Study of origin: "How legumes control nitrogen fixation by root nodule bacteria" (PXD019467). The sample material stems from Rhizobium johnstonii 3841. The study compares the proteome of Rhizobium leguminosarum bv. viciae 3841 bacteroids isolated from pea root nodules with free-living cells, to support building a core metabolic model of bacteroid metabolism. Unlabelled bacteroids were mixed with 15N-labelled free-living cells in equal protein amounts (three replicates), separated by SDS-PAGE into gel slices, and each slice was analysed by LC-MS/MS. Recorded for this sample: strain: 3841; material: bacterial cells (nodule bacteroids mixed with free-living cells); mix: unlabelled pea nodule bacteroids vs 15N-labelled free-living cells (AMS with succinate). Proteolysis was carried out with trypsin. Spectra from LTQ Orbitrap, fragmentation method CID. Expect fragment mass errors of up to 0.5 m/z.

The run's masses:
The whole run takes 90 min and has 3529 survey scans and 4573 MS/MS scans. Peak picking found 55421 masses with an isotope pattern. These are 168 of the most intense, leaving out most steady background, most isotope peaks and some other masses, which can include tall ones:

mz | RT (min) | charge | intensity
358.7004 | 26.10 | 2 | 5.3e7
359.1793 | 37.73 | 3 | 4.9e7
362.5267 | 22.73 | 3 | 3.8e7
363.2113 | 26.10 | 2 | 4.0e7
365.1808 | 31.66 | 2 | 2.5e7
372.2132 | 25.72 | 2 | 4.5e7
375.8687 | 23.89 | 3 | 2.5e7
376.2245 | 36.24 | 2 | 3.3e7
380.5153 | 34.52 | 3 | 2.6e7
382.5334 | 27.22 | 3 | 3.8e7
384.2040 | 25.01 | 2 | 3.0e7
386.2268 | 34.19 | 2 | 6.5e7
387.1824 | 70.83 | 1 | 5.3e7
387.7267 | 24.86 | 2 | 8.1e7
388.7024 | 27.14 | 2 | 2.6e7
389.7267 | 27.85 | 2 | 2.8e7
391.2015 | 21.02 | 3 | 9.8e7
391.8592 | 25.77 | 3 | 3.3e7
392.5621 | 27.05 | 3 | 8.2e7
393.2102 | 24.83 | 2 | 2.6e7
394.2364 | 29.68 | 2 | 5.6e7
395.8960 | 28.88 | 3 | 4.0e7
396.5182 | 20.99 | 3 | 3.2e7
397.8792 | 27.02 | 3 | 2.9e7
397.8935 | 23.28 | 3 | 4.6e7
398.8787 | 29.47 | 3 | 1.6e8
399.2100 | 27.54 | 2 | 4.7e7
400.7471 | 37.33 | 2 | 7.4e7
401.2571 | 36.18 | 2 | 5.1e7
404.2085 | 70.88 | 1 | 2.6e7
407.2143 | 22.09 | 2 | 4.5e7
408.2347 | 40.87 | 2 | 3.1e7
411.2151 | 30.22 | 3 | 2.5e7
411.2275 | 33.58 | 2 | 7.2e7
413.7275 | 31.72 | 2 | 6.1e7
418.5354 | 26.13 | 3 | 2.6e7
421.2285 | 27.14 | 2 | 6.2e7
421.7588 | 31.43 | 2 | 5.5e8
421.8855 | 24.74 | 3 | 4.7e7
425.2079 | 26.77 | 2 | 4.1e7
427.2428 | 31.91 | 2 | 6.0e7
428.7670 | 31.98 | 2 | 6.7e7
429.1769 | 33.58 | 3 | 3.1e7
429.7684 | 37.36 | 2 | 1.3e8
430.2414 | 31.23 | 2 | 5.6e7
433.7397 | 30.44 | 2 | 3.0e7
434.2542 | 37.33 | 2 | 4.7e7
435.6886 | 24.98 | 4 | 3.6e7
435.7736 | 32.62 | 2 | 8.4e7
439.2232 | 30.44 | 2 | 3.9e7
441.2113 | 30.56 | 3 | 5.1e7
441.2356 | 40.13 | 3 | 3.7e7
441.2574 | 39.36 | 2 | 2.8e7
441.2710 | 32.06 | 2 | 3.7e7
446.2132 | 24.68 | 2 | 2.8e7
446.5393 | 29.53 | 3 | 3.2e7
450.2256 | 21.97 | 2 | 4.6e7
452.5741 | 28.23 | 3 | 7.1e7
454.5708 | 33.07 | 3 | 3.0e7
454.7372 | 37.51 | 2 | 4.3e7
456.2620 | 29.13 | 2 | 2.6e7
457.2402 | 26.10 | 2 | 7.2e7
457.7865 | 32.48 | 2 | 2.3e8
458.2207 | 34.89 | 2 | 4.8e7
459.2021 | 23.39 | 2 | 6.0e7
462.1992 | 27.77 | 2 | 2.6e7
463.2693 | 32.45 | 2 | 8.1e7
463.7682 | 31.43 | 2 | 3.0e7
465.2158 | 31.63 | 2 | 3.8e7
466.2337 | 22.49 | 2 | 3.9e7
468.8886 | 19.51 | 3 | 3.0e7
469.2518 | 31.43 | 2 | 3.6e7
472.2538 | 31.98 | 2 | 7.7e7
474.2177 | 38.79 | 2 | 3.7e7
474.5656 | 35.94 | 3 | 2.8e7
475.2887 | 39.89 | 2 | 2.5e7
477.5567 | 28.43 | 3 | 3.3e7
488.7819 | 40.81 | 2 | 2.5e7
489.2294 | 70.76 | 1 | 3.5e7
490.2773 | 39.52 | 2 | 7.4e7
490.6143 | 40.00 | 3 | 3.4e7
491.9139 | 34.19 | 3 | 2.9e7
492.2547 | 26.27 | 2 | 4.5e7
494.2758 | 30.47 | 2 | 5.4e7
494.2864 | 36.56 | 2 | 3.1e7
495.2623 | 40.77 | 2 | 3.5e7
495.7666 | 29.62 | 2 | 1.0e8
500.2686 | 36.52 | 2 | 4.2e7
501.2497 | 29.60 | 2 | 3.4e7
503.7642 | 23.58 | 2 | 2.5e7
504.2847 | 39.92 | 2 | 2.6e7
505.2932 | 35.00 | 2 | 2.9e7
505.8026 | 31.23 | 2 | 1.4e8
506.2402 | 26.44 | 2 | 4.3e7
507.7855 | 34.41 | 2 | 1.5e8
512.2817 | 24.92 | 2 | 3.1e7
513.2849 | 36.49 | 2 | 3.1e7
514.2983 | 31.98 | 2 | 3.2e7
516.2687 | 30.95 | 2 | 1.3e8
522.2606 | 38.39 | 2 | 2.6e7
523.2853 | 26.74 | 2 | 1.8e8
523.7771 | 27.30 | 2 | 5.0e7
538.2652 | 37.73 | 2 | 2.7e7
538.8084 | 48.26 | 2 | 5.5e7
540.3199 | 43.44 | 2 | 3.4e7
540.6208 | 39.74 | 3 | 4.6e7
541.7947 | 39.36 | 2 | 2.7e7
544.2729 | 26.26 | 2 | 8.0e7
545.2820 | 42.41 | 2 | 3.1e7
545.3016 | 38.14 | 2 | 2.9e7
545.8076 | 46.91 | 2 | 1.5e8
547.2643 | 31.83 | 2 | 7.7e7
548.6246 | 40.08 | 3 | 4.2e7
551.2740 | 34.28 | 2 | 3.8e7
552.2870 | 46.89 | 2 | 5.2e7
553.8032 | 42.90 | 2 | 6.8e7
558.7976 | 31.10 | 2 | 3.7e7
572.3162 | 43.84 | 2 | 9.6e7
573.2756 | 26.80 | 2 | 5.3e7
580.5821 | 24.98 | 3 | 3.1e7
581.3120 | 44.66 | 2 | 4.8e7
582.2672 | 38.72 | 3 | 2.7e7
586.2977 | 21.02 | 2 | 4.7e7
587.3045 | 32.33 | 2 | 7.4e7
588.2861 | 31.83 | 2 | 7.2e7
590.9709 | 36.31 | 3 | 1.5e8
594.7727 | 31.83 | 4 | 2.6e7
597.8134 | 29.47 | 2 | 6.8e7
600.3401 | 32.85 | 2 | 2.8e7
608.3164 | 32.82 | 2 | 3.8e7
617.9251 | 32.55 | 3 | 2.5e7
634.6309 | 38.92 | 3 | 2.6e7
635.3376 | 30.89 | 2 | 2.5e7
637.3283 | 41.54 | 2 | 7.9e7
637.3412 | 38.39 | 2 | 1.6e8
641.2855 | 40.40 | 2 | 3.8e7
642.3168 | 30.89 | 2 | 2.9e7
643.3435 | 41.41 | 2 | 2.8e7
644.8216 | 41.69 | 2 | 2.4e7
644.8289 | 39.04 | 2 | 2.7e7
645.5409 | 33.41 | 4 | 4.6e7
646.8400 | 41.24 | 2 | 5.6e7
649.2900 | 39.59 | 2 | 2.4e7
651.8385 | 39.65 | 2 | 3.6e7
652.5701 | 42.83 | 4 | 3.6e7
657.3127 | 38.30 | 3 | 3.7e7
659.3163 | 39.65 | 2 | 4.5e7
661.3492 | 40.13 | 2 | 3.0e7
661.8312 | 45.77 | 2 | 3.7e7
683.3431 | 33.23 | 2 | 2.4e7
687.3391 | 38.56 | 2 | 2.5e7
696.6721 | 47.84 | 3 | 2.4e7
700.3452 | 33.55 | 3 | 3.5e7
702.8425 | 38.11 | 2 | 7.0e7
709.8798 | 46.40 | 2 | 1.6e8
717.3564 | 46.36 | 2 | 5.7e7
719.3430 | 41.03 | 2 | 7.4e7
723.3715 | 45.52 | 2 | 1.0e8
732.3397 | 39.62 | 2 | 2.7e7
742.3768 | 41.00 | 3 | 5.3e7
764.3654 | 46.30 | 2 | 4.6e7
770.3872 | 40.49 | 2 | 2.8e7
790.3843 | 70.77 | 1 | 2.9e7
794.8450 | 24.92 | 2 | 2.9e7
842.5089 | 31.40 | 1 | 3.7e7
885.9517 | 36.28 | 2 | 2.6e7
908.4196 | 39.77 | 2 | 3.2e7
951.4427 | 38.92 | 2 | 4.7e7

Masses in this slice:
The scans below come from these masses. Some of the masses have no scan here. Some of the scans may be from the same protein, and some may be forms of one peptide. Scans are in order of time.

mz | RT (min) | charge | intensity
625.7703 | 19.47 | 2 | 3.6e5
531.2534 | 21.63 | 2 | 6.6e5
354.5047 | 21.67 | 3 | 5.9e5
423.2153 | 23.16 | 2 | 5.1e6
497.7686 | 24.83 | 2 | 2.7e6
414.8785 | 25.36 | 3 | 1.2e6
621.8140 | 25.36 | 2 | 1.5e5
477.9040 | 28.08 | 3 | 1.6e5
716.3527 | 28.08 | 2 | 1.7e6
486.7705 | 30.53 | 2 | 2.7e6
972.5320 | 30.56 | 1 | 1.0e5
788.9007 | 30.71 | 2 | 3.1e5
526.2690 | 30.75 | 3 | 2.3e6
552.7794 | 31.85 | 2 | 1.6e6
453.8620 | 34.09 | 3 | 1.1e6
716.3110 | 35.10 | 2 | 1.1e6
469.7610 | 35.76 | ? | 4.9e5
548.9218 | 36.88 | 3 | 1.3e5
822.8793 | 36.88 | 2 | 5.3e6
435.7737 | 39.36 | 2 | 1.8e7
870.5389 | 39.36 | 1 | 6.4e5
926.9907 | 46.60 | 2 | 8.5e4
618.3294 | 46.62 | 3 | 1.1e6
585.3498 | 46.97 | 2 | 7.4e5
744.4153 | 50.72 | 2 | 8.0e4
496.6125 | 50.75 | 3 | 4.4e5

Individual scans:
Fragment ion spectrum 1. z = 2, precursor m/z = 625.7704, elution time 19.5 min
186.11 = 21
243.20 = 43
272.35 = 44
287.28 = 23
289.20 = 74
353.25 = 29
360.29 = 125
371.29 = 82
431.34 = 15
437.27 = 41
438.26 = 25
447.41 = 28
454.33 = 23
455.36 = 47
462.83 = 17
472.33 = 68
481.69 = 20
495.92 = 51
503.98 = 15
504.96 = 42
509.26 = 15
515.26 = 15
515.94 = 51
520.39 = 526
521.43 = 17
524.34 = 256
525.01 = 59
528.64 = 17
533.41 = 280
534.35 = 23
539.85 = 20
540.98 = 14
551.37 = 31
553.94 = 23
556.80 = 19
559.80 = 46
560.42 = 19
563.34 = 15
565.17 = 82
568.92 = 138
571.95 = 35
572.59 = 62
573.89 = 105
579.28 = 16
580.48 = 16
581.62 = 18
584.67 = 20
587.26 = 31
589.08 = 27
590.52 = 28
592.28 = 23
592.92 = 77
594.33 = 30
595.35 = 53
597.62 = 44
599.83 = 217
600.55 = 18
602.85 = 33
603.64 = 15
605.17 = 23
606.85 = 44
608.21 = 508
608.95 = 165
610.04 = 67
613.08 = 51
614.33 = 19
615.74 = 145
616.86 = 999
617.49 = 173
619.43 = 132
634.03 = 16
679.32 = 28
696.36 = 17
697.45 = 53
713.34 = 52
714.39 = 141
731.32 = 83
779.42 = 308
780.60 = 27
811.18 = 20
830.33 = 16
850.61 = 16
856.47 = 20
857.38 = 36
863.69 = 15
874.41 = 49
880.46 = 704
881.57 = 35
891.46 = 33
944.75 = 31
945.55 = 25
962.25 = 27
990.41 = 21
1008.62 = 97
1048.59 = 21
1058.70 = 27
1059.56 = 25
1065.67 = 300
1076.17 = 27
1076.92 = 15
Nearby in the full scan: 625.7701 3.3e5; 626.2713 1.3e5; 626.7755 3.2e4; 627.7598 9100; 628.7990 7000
Labelled peaks:
* 289.20 = y2 +NR
* 360.29 = y3 +A
* 520.39 = y4 +C(+57.02)
* 619.43 = y5 +V
* 779.42 = y6 +C(+57.02)
* 880.46 = y7 +T
* 1008.62 = y8 +Q
* 1065.67 = y9 +G
* 533.41 = y9^2
* 568.92 = y10^2 +A
* 186.11 = b2 +NA
* 243.20 = b3 +G
* 371.29 = b4 +Q
* 472.33 = b5 +T
* 731.32 = b7 +C(+57.02)V
* 891.46 = b8 +C(+57.02)
* 524.34 = y9-H2O^2
* 353.25 = b4-H2O
* 454.33 = b5-H2O
* 455.36 = b5-NH3
* 713.34 = b7-H2O
* 714.39 = b7-NH3
* 874.41 = b8-NH3
* 616.86 = precursor-H2O^2
* 521.43 = y4 isotope
* 780.60 = y6 isotope
* 881.57 = y7 isotope
Rank 1: NAGQTC(+57.02)VC(+57.02)ANR
Chance of being right: 99%

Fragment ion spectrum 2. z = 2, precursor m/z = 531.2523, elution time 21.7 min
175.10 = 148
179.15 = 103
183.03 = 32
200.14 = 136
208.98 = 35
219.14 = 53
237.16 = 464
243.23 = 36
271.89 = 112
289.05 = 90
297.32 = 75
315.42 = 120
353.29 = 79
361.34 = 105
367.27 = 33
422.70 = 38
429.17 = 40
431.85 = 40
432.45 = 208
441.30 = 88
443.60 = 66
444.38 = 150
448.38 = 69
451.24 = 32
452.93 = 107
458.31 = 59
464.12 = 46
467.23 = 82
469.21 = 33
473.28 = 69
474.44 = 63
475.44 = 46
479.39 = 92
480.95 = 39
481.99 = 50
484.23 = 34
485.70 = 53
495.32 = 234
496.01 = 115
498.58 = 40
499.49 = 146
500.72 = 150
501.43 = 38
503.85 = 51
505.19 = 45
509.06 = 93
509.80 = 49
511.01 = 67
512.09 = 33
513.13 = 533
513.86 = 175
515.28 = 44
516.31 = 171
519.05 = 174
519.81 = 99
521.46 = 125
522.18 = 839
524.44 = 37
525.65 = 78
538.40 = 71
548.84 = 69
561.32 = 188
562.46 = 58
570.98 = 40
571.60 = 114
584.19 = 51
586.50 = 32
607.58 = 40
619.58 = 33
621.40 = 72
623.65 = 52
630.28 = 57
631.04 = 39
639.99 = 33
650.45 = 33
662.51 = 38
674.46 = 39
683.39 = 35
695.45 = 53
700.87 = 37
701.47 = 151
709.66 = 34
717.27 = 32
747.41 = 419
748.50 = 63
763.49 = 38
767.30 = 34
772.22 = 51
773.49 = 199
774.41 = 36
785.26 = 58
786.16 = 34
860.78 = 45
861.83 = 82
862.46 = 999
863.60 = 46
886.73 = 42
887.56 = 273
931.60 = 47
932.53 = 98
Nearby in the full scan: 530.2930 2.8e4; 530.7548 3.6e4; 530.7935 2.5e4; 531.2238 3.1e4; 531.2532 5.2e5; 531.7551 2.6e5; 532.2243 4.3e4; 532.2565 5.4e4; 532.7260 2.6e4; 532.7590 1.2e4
Labelled peaks:
* 175.10 = y1 +R
* 361.34 = y3 +AD
* 432.45 = y4 +A
* 561.32 = y5 +E
* 747.41 = y6 +W
* 862.46 = y7 +D
* 496.01 = y8^2 +K
* 200.14 = b2 +AK
* 315.42 = b3 +D
* 501.43 = b4 +W
* 630.28 = b5 +E
* 701.47 = b6 +A
* 887.56 = b8 +AD
* 444.38 = b8^2
* 297.32 = b3-H2O
* 683.39 = b6-H2O
* 522.18 = precursor-H2O^2
* 562.46 = y5 isotope
* 748.50 = y6 isotope
* 863.60 = y7 isotope
Rank 1: AKDWEAADR
Chance of being right: 99%

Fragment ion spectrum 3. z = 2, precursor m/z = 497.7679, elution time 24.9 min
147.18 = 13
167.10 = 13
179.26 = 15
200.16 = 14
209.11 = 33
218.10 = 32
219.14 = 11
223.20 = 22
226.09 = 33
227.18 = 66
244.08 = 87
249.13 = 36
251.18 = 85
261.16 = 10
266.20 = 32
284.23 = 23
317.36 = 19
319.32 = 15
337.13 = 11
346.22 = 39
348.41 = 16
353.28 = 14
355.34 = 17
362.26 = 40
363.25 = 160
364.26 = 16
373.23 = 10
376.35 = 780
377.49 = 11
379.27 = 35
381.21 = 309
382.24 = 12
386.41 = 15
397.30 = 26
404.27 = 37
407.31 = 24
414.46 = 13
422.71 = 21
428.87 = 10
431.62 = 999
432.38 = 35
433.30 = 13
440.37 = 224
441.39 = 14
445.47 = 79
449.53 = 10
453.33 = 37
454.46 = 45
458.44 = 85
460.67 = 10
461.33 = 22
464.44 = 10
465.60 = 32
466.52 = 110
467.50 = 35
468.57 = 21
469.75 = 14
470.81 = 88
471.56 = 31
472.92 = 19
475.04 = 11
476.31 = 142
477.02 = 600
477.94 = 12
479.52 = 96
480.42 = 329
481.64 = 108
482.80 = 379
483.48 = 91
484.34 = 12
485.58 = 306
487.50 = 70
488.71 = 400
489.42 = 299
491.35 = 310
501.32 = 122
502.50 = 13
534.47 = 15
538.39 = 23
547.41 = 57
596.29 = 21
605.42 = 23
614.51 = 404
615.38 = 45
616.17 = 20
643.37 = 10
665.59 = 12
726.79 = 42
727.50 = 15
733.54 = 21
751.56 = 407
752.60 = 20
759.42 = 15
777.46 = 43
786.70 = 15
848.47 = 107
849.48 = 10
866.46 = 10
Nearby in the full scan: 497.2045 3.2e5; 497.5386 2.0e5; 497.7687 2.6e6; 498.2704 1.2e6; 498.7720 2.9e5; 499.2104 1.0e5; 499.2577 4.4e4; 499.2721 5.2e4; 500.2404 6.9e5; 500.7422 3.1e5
Labelled peaks:
* 218.10 = y2 +AK
* 404.27 = y4 +SV
* 501.32 = y5 +P
* 251.18 = y5^2
* 614.51 = y6 +L
* 751.56 = y7 +H
* 376.35 = y7^2
* 440.37 = y8^2 +Q
* 244.08 = b2 +DQ
* 381.21 = b3 +H
* 777.46 = b7
* 848.47 = b8 +A
* 733.54 = y7-H2O
* 226.09 = b2-H2O
* 227.18 = b2-NH3
* 363.25 = b3-H2O
* 476.31 = b4-H2O
* 488.71 = precursor-H2O^2
* 382.24 = b3 isotope
* 502.50 = y5 isotope
* 615.38 = y6 isotope
* 752.60 = y7 isotope
* 849.48 = b8 isotope
Rank 1: DQHLPSVAK
Chance of being right: 99%

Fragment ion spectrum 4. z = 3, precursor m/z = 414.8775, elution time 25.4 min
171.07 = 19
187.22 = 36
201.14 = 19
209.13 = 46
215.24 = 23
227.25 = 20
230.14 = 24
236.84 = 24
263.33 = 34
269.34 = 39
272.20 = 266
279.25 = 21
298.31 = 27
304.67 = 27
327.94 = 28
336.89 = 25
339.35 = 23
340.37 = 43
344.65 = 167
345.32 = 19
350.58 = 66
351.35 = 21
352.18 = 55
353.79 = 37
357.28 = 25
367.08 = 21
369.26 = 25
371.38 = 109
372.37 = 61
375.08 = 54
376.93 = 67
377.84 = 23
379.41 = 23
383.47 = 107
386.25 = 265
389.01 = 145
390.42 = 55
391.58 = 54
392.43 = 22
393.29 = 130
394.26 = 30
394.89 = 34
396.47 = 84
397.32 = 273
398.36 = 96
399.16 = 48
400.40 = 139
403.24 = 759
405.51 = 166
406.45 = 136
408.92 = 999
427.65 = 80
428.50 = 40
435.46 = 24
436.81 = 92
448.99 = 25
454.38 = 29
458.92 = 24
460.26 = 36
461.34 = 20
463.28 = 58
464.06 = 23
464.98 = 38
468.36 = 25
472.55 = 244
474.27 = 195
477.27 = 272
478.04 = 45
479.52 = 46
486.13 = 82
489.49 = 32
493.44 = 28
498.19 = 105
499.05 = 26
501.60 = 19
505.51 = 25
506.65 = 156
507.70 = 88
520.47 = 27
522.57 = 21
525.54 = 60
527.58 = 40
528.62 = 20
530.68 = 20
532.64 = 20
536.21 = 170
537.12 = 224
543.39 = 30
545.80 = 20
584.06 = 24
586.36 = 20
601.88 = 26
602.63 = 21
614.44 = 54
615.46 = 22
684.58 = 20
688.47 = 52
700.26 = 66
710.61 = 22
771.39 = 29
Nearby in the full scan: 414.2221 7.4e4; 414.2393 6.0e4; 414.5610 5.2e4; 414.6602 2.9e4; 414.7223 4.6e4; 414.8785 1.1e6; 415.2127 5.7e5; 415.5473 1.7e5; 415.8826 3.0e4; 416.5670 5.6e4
Labelled peaks:
* 272.20 = y2 +PR
* 371.38 = y3 +V
* 472.55 = y4 +T
* 543.39 = y5 +A
* 536.21 = y9^2
* 771.39 = b7
* 386.25 = b7^2
* 436.81 = b8^2 +T
* 486.13 = b9^2 +V
* 477.27 = b9-H2O^2
* 408.92 = precursor-H2O^3
Rank 1: GNHVEYATVPR
Chance of being right: 95%

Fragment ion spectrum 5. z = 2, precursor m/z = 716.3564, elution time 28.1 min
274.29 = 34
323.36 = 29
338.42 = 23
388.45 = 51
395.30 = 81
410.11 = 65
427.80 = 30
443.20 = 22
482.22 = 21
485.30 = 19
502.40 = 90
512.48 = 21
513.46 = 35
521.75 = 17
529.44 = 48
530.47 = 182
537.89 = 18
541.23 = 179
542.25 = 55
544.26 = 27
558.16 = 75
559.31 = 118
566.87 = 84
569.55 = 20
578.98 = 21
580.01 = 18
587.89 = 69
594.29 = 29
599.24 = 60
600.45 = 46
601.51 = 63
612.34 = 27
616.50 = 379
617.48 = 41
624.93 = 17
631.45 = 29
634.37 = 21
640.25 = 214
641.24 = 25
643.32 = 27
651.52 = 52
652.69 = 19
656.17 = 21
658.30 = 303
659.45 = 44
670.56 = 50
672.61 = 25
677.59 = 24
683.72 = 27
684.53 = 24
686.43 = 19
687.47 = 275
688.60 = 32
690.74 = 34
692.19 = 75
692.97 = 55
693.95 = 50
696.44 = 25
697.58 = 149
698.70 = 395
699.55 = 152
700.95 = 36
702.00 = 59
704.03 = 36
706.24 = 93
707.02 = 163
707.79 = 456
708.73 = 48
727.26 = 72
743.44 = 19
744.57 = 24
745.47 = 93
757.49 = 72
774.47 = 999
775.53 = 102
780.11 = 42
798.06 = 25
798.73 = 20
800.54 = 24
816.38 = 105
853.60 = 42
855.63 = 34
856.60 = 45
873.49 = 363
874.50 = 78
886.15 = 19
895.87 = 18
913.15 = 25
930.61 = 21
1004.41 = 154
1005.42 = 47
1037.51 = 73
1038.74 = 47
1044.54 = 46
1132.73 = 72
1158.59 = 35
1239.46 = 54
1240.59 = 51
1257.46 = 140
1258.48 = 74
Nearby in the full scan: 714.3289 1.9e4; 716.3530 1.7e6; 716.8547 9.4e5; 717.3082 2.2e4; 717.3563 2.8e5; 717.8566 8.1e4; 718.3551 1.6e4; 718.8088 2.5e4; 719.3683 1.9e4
Labelled peaks:
* 274.29 = y2 +VR
* 502.40 = y4 +NN
* 687.47 = y6 +AN
* 774.47 = y7 +S
* 873.49 = y8 +V
* 1004.41 = y9 +M
* 1132.73 = y10 +Q
* 566.87 = y10^2
* 559.31 = b5
* 658.30 = b6 +V
* 745.47 = b7 +S
* 816.38 = b8 +A
* 930.61 = b9 +N
* 1044.54 = b10 +N
* 1158.59 = b11 +N
* 1257.46 = b12 +V
* 757.49 = y7-NH3
* 541.23 = b5-H2O
* 640.25 = b6-H2O
* 616.50 = y5 or y11^2
* 707.79 = precursor-H2O^2
* 659.45 = b6 isotope
* 688.60 = y6 isotope
* 775.53 = y7 isotope
* 874.50 = y8 isotope
* 1005.42 = y9 isotope
* 1258.48 = b12 isotope
Rank 1: EAVQMVSANNNVR
Chance of being right: 99%

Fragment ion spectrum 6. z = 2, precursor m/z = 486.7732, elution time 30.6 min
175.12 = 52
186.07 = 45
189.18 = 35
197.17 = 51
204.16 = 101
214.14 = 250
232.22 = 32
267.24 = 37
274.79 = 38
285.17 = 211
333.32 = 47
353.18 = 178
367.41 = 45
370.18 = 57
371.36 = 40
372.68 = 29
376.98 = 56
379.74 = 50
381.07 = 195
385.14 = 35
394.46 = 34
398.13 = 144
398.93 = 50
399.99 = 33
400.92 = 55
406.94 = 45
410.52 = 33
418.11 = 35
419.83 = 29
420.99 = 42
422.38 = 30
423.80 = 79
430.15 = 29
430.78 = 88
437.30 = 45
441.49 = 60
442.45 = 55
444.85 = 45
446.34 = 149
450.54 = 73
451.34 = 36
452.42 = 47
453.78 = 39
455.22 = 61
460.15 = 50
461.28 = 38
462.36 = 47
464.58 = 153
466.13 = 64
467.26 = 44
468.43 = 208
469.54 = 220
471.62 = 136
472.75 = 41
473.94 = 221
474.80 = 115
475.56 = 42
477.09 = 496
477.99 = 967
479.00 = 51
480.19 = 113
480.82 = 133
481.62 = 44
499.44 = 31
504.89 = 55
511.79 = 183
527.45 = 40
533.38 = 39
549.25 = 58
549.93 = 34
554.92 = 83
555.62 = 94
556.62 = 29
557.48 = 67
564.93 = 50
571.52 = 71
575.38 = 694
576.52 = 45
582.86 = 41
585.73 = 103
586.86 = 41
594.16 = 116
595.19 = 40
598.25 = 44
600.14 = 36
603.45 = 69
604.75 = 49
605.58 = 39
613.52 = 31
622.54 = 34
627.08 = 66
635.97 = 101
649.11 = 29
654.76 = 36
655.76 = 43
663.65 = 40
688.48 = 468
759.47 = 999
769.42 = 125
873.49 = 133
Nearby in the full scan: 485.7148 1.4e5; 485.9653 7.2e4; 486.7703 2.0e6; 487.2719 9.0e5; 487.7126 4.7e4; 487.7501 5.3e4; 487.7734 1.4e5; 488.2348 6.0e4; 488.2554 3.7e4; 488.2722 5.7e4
Labelled peaks:
* 204.16 = y2 +GK
* 446.34 = y4 +LE
* 575.38 = y5 +E
* 688.48 = y6 +I
* 759.47 = y7 +A
* 873.49 = y8 +N
* 214.14 = b2 +VN
* 285.17 = b3 +A
* 398.13 = b4 +I
* 769.42 = b7 +ELE
* 197.17 = b2-NH3
* 267.24 = b3-H2O
* 477.99 = precursor-H2O^2
* 398.93 = b4 isotope
* 576.52 = y5 isotope
Rank 1: VNAIELEGK
Chance of being right: 99%

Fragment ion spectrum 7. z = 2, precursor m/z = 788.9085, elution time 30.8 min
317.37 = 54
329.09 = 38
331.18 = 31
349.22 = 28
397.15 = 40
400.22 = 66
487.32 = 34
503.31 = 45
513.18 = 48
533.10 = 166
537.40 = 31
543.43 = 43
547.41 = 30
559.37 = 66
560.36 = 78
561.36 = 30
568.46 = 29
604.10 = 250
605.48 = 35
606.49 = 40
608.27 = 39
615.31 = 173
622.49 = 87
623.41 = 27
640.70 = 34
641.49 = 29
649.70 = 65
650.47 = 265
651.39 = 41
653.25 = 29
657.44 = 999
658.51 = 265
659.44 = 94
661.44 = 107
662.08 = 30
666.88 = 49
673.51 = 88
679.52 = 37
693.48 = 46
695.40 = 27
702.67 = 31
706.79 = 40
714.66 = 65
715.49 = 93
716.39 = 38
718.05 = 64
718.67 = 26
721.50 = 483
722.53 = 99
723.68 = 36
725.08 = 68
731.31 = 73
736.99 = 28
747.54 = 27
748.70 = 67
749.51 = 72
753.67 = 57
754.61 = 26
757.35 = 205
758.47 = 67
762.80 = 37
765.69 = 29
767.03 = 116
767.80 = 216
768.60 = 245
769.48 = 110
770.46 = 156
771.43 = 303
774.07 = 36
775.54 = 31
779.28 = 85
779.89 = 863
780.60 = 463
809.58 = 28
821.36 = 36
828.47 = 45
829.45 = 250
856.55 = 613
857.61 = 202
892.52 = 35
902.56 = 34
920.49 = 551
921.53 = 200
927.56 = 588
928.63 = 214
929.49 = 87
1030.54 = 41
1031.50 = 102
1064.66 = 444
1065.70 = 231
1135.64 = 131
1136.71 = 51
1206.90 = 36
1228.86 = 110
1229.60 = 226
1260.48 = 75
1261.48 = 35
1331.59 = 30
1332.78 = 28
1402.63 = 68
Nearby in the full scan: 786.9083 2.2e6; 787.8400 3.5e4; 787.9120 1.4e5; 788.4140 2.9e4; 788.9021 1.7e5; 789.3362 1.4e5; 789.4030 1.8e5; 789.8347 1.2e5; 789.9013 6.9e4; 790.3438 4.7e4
Labelled peaks:
* 317.37 = y3 +AAR
* 503.31 = y4 +W
* 560.36 = y5 +G
* 657.44 = y6 +P
* 856.55 = y8 +AQ
* 927.56 = y9 +A
* 1064.66 = y10 +H
* 533.10 = y10^2
* 1135.64 = y11 +A
* 604.10 = y12^2 +A
* 661.44 = y13^2 +D
* 650.47 = b7
* 721.50 = b8 +A
* 920.49 = b10 +AQ
* 543.43 = y5-NH3
* 902.56 = b10-H2O
* 892.52 = a10
* 779.89 = precursor-H2O^2
* 561.36 = y5 isotope
* 651.39 = b7 isotope
* 658.51 = y6 isotope
* 722.53 = b8 isotope
* 857.61 = y8 isotope
* 921.53 = b10 isotope
* 928.63 = y9 isotope
* 1065.70 = y10 isotope
* 1136.71 = y11 isotope
Rank 1: AAIDAAHAAQPGWAAR
Chance of being right: 99%

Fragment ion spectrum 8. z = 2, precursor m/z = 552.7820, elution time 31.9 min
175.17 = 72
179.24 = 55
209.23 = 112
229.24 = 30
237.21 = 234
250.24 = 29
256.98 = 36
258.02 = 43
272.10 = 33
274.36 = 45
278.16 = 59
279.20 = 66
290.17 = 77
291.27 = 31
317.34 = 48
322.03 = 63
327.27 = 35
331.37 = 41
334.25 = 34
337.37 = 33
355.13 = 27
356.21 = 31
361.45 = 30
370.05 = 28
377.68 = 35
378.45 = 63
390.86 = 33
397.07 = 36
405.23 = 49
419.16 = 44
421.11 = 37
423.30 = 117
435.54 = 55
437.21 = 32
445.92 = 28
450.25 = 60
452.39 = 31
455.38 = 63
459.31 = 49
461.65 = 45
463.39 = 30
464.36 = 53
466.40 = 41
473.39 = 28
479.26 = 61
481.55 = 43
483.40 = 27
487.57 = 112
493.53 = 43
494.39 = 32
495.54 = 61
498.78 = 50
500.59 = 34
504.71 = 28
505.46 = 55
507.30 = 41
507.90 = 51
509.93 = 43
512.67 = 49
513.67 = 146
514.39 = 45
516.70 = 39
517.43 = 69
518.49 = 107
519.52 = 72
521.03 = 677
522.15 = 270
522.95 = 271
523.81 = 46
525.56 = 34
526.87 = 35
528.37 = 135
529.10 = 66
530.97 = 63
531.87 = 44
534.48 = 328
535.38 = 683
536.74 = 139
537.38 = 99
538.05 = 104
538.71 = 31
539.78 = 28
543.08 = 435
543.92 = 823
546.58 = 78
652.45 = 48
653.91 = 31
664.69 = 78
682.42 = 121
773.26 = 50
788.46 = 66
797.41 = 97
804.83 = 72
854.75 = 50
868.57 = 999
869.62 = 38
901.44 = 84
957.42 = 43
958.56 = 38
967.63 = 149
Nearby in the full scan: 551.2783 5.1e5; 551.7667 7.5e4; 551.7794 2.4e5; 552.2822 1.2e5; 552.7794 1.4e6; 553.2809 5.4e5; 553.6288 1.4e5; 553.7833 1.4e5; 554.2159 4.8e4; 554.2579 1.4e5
Labelled peaks:
* 317.34 = y3 +LGK
* 464.36 = y4 +M(+15.99)
* 682.42 = y6 +AF
* 797.41 = y7 +D
* 868.57 = y8 +A
* 967.63 = y9 +V
* 237.21 = b2 +HV
* 423.30 = b4 +AD
* 788.46 = b7 +AFM(+15.99)
* 901.44 = b8 +L
* 290.17 = b3-H2O
* 405.23 = b4-H2O
* 209.23 = a2
* 543.92 = precursor-H2O^2
* 869.62 = y8 isotope
Rank 1: HVADAFM(+15.99)LGK
Chance of being right: 99%

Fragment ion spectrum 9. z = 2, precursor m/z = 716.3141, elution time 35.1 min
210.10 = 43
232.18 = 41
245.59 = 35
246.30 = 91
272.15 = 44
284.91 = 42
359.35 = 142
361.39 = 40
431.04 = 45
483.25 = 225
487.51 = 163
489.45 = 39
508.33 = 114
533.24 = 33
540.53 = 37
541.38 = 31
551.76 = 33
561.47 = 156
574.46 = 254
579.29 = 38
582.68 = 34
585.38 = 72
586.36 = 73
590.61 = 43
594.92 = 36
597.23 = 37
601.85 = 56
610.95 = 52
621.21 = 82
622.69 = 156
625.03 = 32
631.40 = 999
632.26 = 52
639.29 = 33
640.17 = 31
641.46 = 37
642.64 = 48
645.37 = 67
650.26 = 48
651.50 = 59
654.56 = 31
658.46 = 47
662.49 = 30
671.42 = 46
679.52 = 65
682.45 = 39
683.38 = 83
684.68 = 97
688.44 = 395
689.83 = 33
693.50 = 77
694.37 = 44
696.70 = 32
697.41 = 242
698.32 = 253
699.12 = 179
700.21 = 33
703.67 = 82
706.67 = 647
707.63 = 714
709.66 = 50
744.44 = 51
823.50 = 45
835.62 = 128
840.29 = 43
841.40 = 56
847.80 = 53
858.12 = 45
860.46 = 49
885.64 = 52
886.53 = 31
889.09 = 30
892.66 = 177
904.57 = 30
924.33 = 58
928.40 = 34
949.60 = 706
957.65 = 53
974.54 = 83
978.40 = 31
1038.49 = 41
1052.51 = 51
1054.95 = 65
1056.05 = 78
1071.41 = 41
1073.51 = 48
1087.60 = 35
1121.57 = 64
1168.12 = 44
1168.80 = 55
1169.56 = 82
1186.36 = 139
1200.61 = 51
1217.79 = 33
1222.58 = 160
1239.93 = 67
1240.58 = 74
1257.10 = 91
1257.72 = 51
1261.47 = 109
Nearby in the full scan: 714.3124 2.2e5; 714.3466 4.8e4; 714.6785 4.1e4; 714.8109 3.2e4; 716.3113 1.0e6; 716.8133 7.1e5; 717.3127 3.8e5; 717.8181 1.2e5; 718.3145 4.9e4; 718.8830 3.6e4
Labelled peaks:
* 232.18 = y2 +GR
* 361.39 = y3 +E
* 508.33 = y4 +F
* 645.37 = y5 +H
* 860.46 = y7 +SQ
* 974.54 = y8 +N
* 1121.57 = y9 +F
* 561.47 = y9^2
* 924.33 = b7
* 1071.41 = b8 +F
* 1200.61 = b9 +E
* 1257.72 = b10 +G
* 641.46 = b5-H2O
* 1240.58 = b10-NH3
* 631.40 = a5
* 707.63 = precursor-H2O^2
Rank 1: FYFNSQHFEGR
Chance of being right: 80%
Next best: other 20%

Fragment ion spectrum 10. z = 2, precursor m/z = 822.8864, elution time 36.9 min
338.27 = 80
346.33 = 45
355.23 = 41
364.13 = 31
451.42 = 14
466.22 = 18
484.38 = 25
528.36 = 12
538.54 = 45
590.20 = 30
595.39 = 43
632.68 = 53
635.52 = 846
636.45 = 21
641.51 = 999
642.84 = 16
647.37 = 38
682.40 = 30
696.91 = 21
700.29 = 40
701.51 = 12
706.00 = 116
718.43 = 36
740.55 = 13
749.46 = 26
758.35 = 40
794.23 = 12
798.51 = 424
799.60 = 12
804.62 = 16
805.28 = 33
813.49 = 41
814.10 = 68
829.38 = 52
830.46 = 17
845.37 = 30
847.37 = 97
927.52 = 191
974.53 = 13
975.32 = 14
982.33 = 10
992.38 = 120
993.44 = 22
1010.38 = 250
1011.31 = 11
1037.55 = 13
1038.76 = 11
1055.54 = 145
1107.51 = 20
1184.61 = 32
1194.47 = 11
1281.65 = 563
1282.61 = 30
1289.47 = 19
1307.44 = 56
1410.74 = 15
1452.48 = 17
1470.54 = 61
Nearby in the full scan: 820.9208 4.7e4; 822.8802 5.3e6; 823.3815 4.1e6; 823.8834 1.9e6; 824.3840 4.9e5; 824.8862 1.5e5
Labelled peaks:
* 338.27 = y2 +YR
* 538.54 = y4 +SL
* 635.52 = y5 +P
* 798.51 = y6 +Y
* 927.52 = y7 +E
* 1055.54 = y8 +Q
* 1184.61 = y9 +E
* 1281.65 = y10 +P
* 641.51 = y10^2
* 706.00 = y11^2 +E
* 749.46 = y12^2 +S
* 364.13 = b3 +FSE
* 590.20 = b5 +PE
* 718.43 = b6 +Q
* 847.37 = b7 +E
* 1010.38 = b8 +Y
* 1107.51 = b9 +P
* 1307.44 = b11 +SL
* 1470.54 = b12 +Y
* 696.91 = y11-H2O^2
* 346.33 = b3-H2O
* 700.29 = b6-H2O
* 829.38 = b7-H2O
* 992.38 = b8-H2O
* 814.10 = precursor-H2O^2
* 636.45 = y5 isotope
* 799.60 = y6 isotope
* 1011.31 = b8 isotope
* 1282.61 = y10 isotope
Rank 1: FSEPEQEYPSLYR
Chance of being right: 99%

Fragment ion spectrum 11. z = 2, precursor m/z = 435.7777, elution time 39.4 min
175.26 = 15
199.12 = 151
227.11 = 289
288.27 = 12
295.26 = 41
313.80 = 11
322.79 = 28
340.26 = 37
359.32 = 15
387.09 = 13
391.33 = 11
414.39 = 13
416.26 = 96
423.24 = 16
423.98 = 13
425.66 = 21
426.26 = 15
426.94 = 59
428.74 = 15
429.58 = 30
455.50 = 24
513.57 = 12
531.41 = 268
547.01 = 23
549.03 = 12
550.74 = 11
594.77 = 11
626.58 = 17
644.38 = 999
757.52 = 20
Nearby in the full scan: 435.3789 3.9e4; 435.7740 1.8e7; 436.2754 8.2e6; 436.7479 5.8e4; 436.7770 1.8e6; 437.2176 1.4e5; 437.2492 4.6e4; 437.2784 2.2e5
Labelled peaks:
* 416.26 = y4
* 531.41 = y5 +D
* 644.38 = y6 +I
* 322.79 = y6^2
* 227.11 = b2 +LL
* 340.26 = b3 +I
* 455.50 = b4 +D
* 199.12 = a2
* 426.94 = precursor-H2O^2
Rank 1: LLIDGALR
Chance of being right: 99%

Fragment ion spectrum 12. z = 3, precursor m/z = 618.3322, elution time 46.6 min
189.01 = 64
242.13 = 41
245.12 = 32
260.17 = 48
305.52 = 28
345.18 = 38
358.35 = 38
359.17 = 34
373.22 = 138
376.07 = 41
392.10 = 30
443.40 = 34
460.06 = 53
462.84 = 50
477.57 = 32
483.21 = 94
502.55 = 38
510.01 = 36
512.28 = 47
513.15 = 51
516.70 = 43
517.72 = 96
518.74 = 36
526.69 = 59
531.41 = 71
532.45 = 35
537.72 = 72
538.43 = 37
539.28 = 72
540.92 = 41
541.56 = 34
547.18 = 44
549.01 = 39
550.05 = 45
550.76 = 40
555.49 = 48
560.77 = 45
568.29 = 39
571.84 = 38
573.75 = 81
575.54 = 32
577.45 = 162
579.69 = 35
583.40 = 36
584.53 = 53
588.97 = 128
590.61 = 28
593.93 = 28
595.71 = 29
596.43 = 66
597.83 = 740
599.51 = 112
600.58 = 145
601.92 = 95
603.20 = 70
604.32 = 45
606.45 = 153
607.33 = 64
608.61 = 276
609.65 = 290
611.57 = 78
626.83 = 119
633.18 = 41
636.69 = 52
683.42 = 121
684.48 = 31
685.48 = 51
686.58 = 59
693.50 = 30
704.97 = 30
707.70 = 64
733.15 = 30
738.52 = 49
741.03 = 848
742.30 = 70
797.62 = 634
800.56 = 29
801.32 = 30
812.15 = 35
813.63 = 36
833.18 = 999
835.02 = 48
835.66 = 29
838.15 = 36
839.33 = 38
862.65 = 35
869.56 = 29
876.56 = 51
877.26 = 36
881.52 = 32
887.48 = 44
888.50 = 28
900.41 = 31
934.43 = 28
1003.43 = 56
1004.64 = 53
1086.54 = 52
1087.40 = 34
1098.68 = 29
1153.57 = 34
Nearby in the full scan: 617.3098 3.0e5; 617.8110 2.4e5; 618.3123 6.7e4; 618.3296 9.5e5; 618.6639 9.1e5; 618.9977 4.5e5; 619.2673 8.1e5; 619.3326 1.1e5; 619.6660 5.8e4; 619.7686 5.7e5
Labelled peaks:
* 512.28 = y4
* 738.52 = y6 +LL
* 1153.57 = y10
* 577.45 = y10^2
* 626.83 = y11^2 +V
* 683.42 = y12^2 +L
* 741.03 = y13^2 +D
* 797.62 = y14^2 +I
* 833.18 = y15^2 +A
* 189.01 = b2 +TS
* 260.17 = b3 +A
* 373.22 = b4 +I
* 517.72 = y9-H2O^2
Rank 1: TSAIDLVTQADLLAEHR
Chance of being right: 99%

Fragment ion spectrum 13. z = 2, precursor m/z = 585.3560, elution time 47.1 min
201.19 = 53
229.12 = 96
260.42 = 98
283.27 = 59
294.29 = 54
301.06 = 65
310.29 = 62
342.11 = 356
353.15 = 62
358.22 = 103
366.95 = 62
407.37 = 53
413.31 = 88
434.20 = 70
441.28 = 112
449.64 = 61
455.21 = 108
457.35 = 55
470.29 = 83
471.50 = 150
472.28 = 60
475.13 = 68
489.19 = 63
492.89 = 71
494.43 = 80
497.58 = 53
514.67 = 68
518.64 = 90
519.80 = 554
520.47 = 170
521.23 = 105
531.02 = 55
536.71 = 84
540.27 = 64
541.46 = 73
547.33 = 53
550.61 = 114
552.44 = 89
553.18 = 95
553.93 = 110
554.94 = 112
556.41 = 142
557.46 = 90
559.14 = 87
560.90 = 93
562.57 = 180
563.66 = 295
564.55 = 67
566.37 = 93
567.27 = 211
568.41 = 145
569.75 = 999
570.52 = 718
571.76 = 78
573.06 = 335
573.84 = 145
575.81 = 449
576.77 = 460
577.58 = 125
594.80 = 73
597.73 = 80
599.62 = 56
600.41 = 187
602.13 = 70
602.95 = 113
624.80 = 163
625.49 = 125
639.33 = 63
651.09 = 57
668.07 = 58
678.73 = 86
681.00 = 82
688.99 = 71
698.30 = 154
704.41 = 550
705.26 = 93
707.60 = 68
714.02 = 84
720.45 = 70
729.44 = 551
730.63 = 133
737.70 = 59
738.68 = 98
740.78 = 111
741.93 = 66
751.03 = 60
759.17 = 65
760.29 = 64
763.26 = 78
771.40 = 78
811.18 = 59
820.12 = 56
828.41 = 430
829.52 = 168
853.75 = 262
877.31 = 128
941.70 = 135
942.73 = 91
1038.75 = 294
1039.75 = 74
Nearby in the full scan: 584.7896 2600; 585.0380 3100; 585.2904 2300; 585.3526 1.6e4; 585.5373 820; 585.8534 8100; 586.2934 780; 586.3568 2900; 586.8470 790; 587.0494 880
Labelled peaks:
* 260.42 = y2 +LK
* 600.41 = y5 +QLV
* 729.44 = y6 +E
* 828.41 = y7 +V
* 941.70 = y8 +I
* 471.50 = y8^2
* 1038.75 = y9 +P
* 519.80 = y9^2
* 229.12 = b2 +MP
* 342.11 = b3 +I
* 441.28 = b4 +V
* 698.30 = b6 +EQ
* 201.19 = a2
* 413.31 = a4
* 576.77 = precursor-H2O^2
* 730.63 = y6 isotope
* 829.52 = y7 isotope
* 942.73 = y8 isotope
* 1039.75 = y9 isotope
Rank 1: MPIVEQLVLK
Chance of being right: 99%

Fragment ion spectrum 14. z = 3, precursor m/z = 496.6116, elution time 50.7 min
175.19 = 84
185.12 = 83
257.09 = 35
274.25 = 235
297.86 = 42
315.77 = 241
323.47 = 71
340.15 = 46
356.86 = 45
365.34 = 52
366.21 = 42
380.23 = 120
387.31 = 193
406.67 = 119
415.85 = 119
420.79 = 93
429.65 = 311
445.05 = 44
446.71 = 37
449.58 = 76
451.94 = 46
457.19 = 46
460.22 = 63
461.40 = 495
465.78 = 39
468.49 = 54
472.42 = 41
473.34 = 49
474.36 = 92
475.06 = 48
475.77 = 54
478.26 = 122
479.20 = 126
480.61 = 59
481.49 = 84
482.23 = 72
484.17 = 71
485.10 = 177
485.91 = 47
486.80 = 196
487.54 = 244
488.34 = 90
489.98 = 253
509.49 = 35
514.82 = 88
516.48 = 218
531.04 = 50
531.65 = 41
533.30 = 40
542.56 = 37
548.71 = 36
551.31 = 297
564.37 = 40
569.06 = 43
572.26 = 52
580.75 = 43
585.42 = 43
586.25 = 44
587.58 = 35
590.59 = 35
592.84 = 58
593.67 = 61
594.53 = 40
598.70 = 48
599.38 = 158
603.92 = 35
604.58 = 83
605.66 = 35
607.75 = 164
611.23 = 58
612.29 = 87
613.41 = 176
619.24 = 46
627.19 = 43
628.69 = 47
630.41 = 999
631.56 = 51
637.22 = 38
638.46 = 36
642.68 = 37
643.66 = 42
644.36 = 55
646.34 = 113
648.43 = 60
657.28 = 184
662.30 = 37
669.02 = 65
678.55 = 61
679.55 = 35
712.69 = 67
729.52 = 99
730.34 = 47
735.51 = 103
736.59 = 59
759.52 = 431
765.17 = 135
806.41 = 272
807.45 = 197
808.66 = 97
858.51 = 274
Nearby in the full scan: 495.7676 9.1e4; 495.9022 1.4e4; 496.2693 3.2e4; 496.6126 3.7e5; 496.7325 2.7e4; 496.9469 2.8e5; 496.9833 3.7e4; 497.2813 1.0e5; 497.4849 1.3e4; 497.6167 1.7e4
Labelled peaks:
* 175.19 = y1 +R
* 274.25 = y2 +V
* 387.31 = y3 +I
* 516.48 = y4 +E
* 630.41 = y5 +N
* 729.52 = y6 +V
* 479.20 = y8^2 +DL
* 514.82 = y9^2 +A
* 460.22 = b4
* 646.34 = b6 +AD
* 759.52 = b7 +L
* 380.23 = b7^2
* 858.51 = b8 +V
* 429.65 = b8^2
* 486.80 = b9^2 +N
* 551.31 = b10^2 +E
* 607.75 = b11^2 +I
* 657.28 = b12^2 +V
* 613.41 = y5-NH3
* 420.79 = b8-H2O^2
* 631.56 = y5 isotope
* 730.34 = y6 isotope
Rank 1: KSIMADLVNEIVR
Chance of being right: 99%

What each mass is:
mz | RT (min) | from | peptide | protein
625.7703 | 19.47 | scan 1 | NAGQTC(+57.02)VC(+57.02)ANR | gabD2
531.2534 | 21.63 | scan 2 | AKDWEAADR | xthA
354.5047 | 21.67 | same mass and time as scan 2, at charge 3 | AKDWEAADR | xthA
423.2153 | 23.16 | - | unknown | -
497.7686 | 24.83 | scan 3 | DQHLPSVAK | GFO/IDH/MocA family oxidoreductase (Q1MIZ1)
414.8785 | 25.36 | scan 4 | GNHVEYATVPR | Phosphoribosyl transferase-like protein (Q1M835)
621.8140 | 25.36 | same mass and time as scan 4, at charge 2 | GNHVEYATVPR | Phosphoribosyl transferase-like protein (Q1M835)
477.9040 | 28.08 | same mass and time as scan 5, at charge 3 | EAVQMVSANNNVR | argC
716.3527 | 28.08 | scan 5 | EAVQMVSANNNVR | argC
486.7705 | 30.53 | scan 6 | VNAIELEGK | argC
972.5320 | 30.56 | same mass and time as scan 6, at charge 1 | VNAIELEGK | argC
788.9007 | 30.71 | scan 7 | AAIDAAHAAQPGWAAR | gabD2
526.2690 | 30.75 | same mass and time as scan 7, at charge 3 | AAIDAAHAAQPGWAAR | gabD2
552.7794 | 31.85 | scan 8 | HVADAFM(+15.99)LGK | GFO/IDH/MocA family oxidoreductase (Q1MIZ1)
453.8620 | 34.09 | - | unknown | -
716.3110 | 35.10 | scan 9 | FYFNSQHFEGR (uncertain) | Phosphoribosyl transferase-like protein (Q1M835), if the peptide is right
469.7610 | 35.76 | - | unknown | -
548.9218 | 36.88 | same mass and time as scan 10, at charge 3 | FSEPEQEYPSLYR | GFO/IDH/MocA family oxidoreductase (Q1MIZ1)
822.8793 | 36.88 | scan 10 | FSEPEQEYPSLYR | GFO/IDH/MocA family oxidoreductase (Q1MIZ1)
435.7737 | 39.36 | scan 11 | LLIDGALR | GFO/IDH/MocA family oxidoreductase (Q1MIZ1)
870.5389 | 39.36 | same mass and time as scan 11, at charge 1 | LLIDGALR | GFO/IDH/MocA family oxidoreductase (Q1MIZ1)
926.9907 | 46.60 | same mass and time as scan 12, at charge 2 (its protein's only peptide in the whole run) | TSAIDLVTQADLLAEHR | Inositol-1-monophosphatase (Q1MG14) (rests on one peptide)
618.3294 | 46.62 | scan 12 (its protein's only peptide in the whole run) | TSAIDLVTQADLLAEHR | Inositol-1-monophosphatase (Q1MG14) (rests on one peptide)
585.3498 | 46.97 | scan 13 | MPIVEQLVLK | xthA
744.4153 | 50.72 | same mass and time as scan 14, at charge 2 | KSIMADLVNEIVR | tig
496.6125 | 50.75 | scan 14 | KSIMADLVNEIVR | tig

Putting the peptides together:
- Scans 1 and 7: 2 peptides of Succinate-semialdehyde dehydrogenase [NAD(P)+] (gabD2, Q1MN63). These scans cover residues 61-76 and 294-304 of its 493 residues.
- Scans 2 and 13: 2 peptides of Exodeoxyribonuclease III (xthA, Q1MAJ3). These scans cover residues 17-26 and 215-223 of its 267 residues.
- Scans 3, 8, 10 and 11: 4 peptides of GFO/IDH/MocA family oxidoreductase (RL1574, Q1MIZ1). These scans cover residues 17-25, 250-270 and 290-299 of its 308 residues.
- Scans 5 and 6: 2 peptides of N-acetyl-gamma-glutamyl-phosphate reductase (argC, Q1MIP7). These scans cover residues 65-77 and 259-267 of its 310 residues.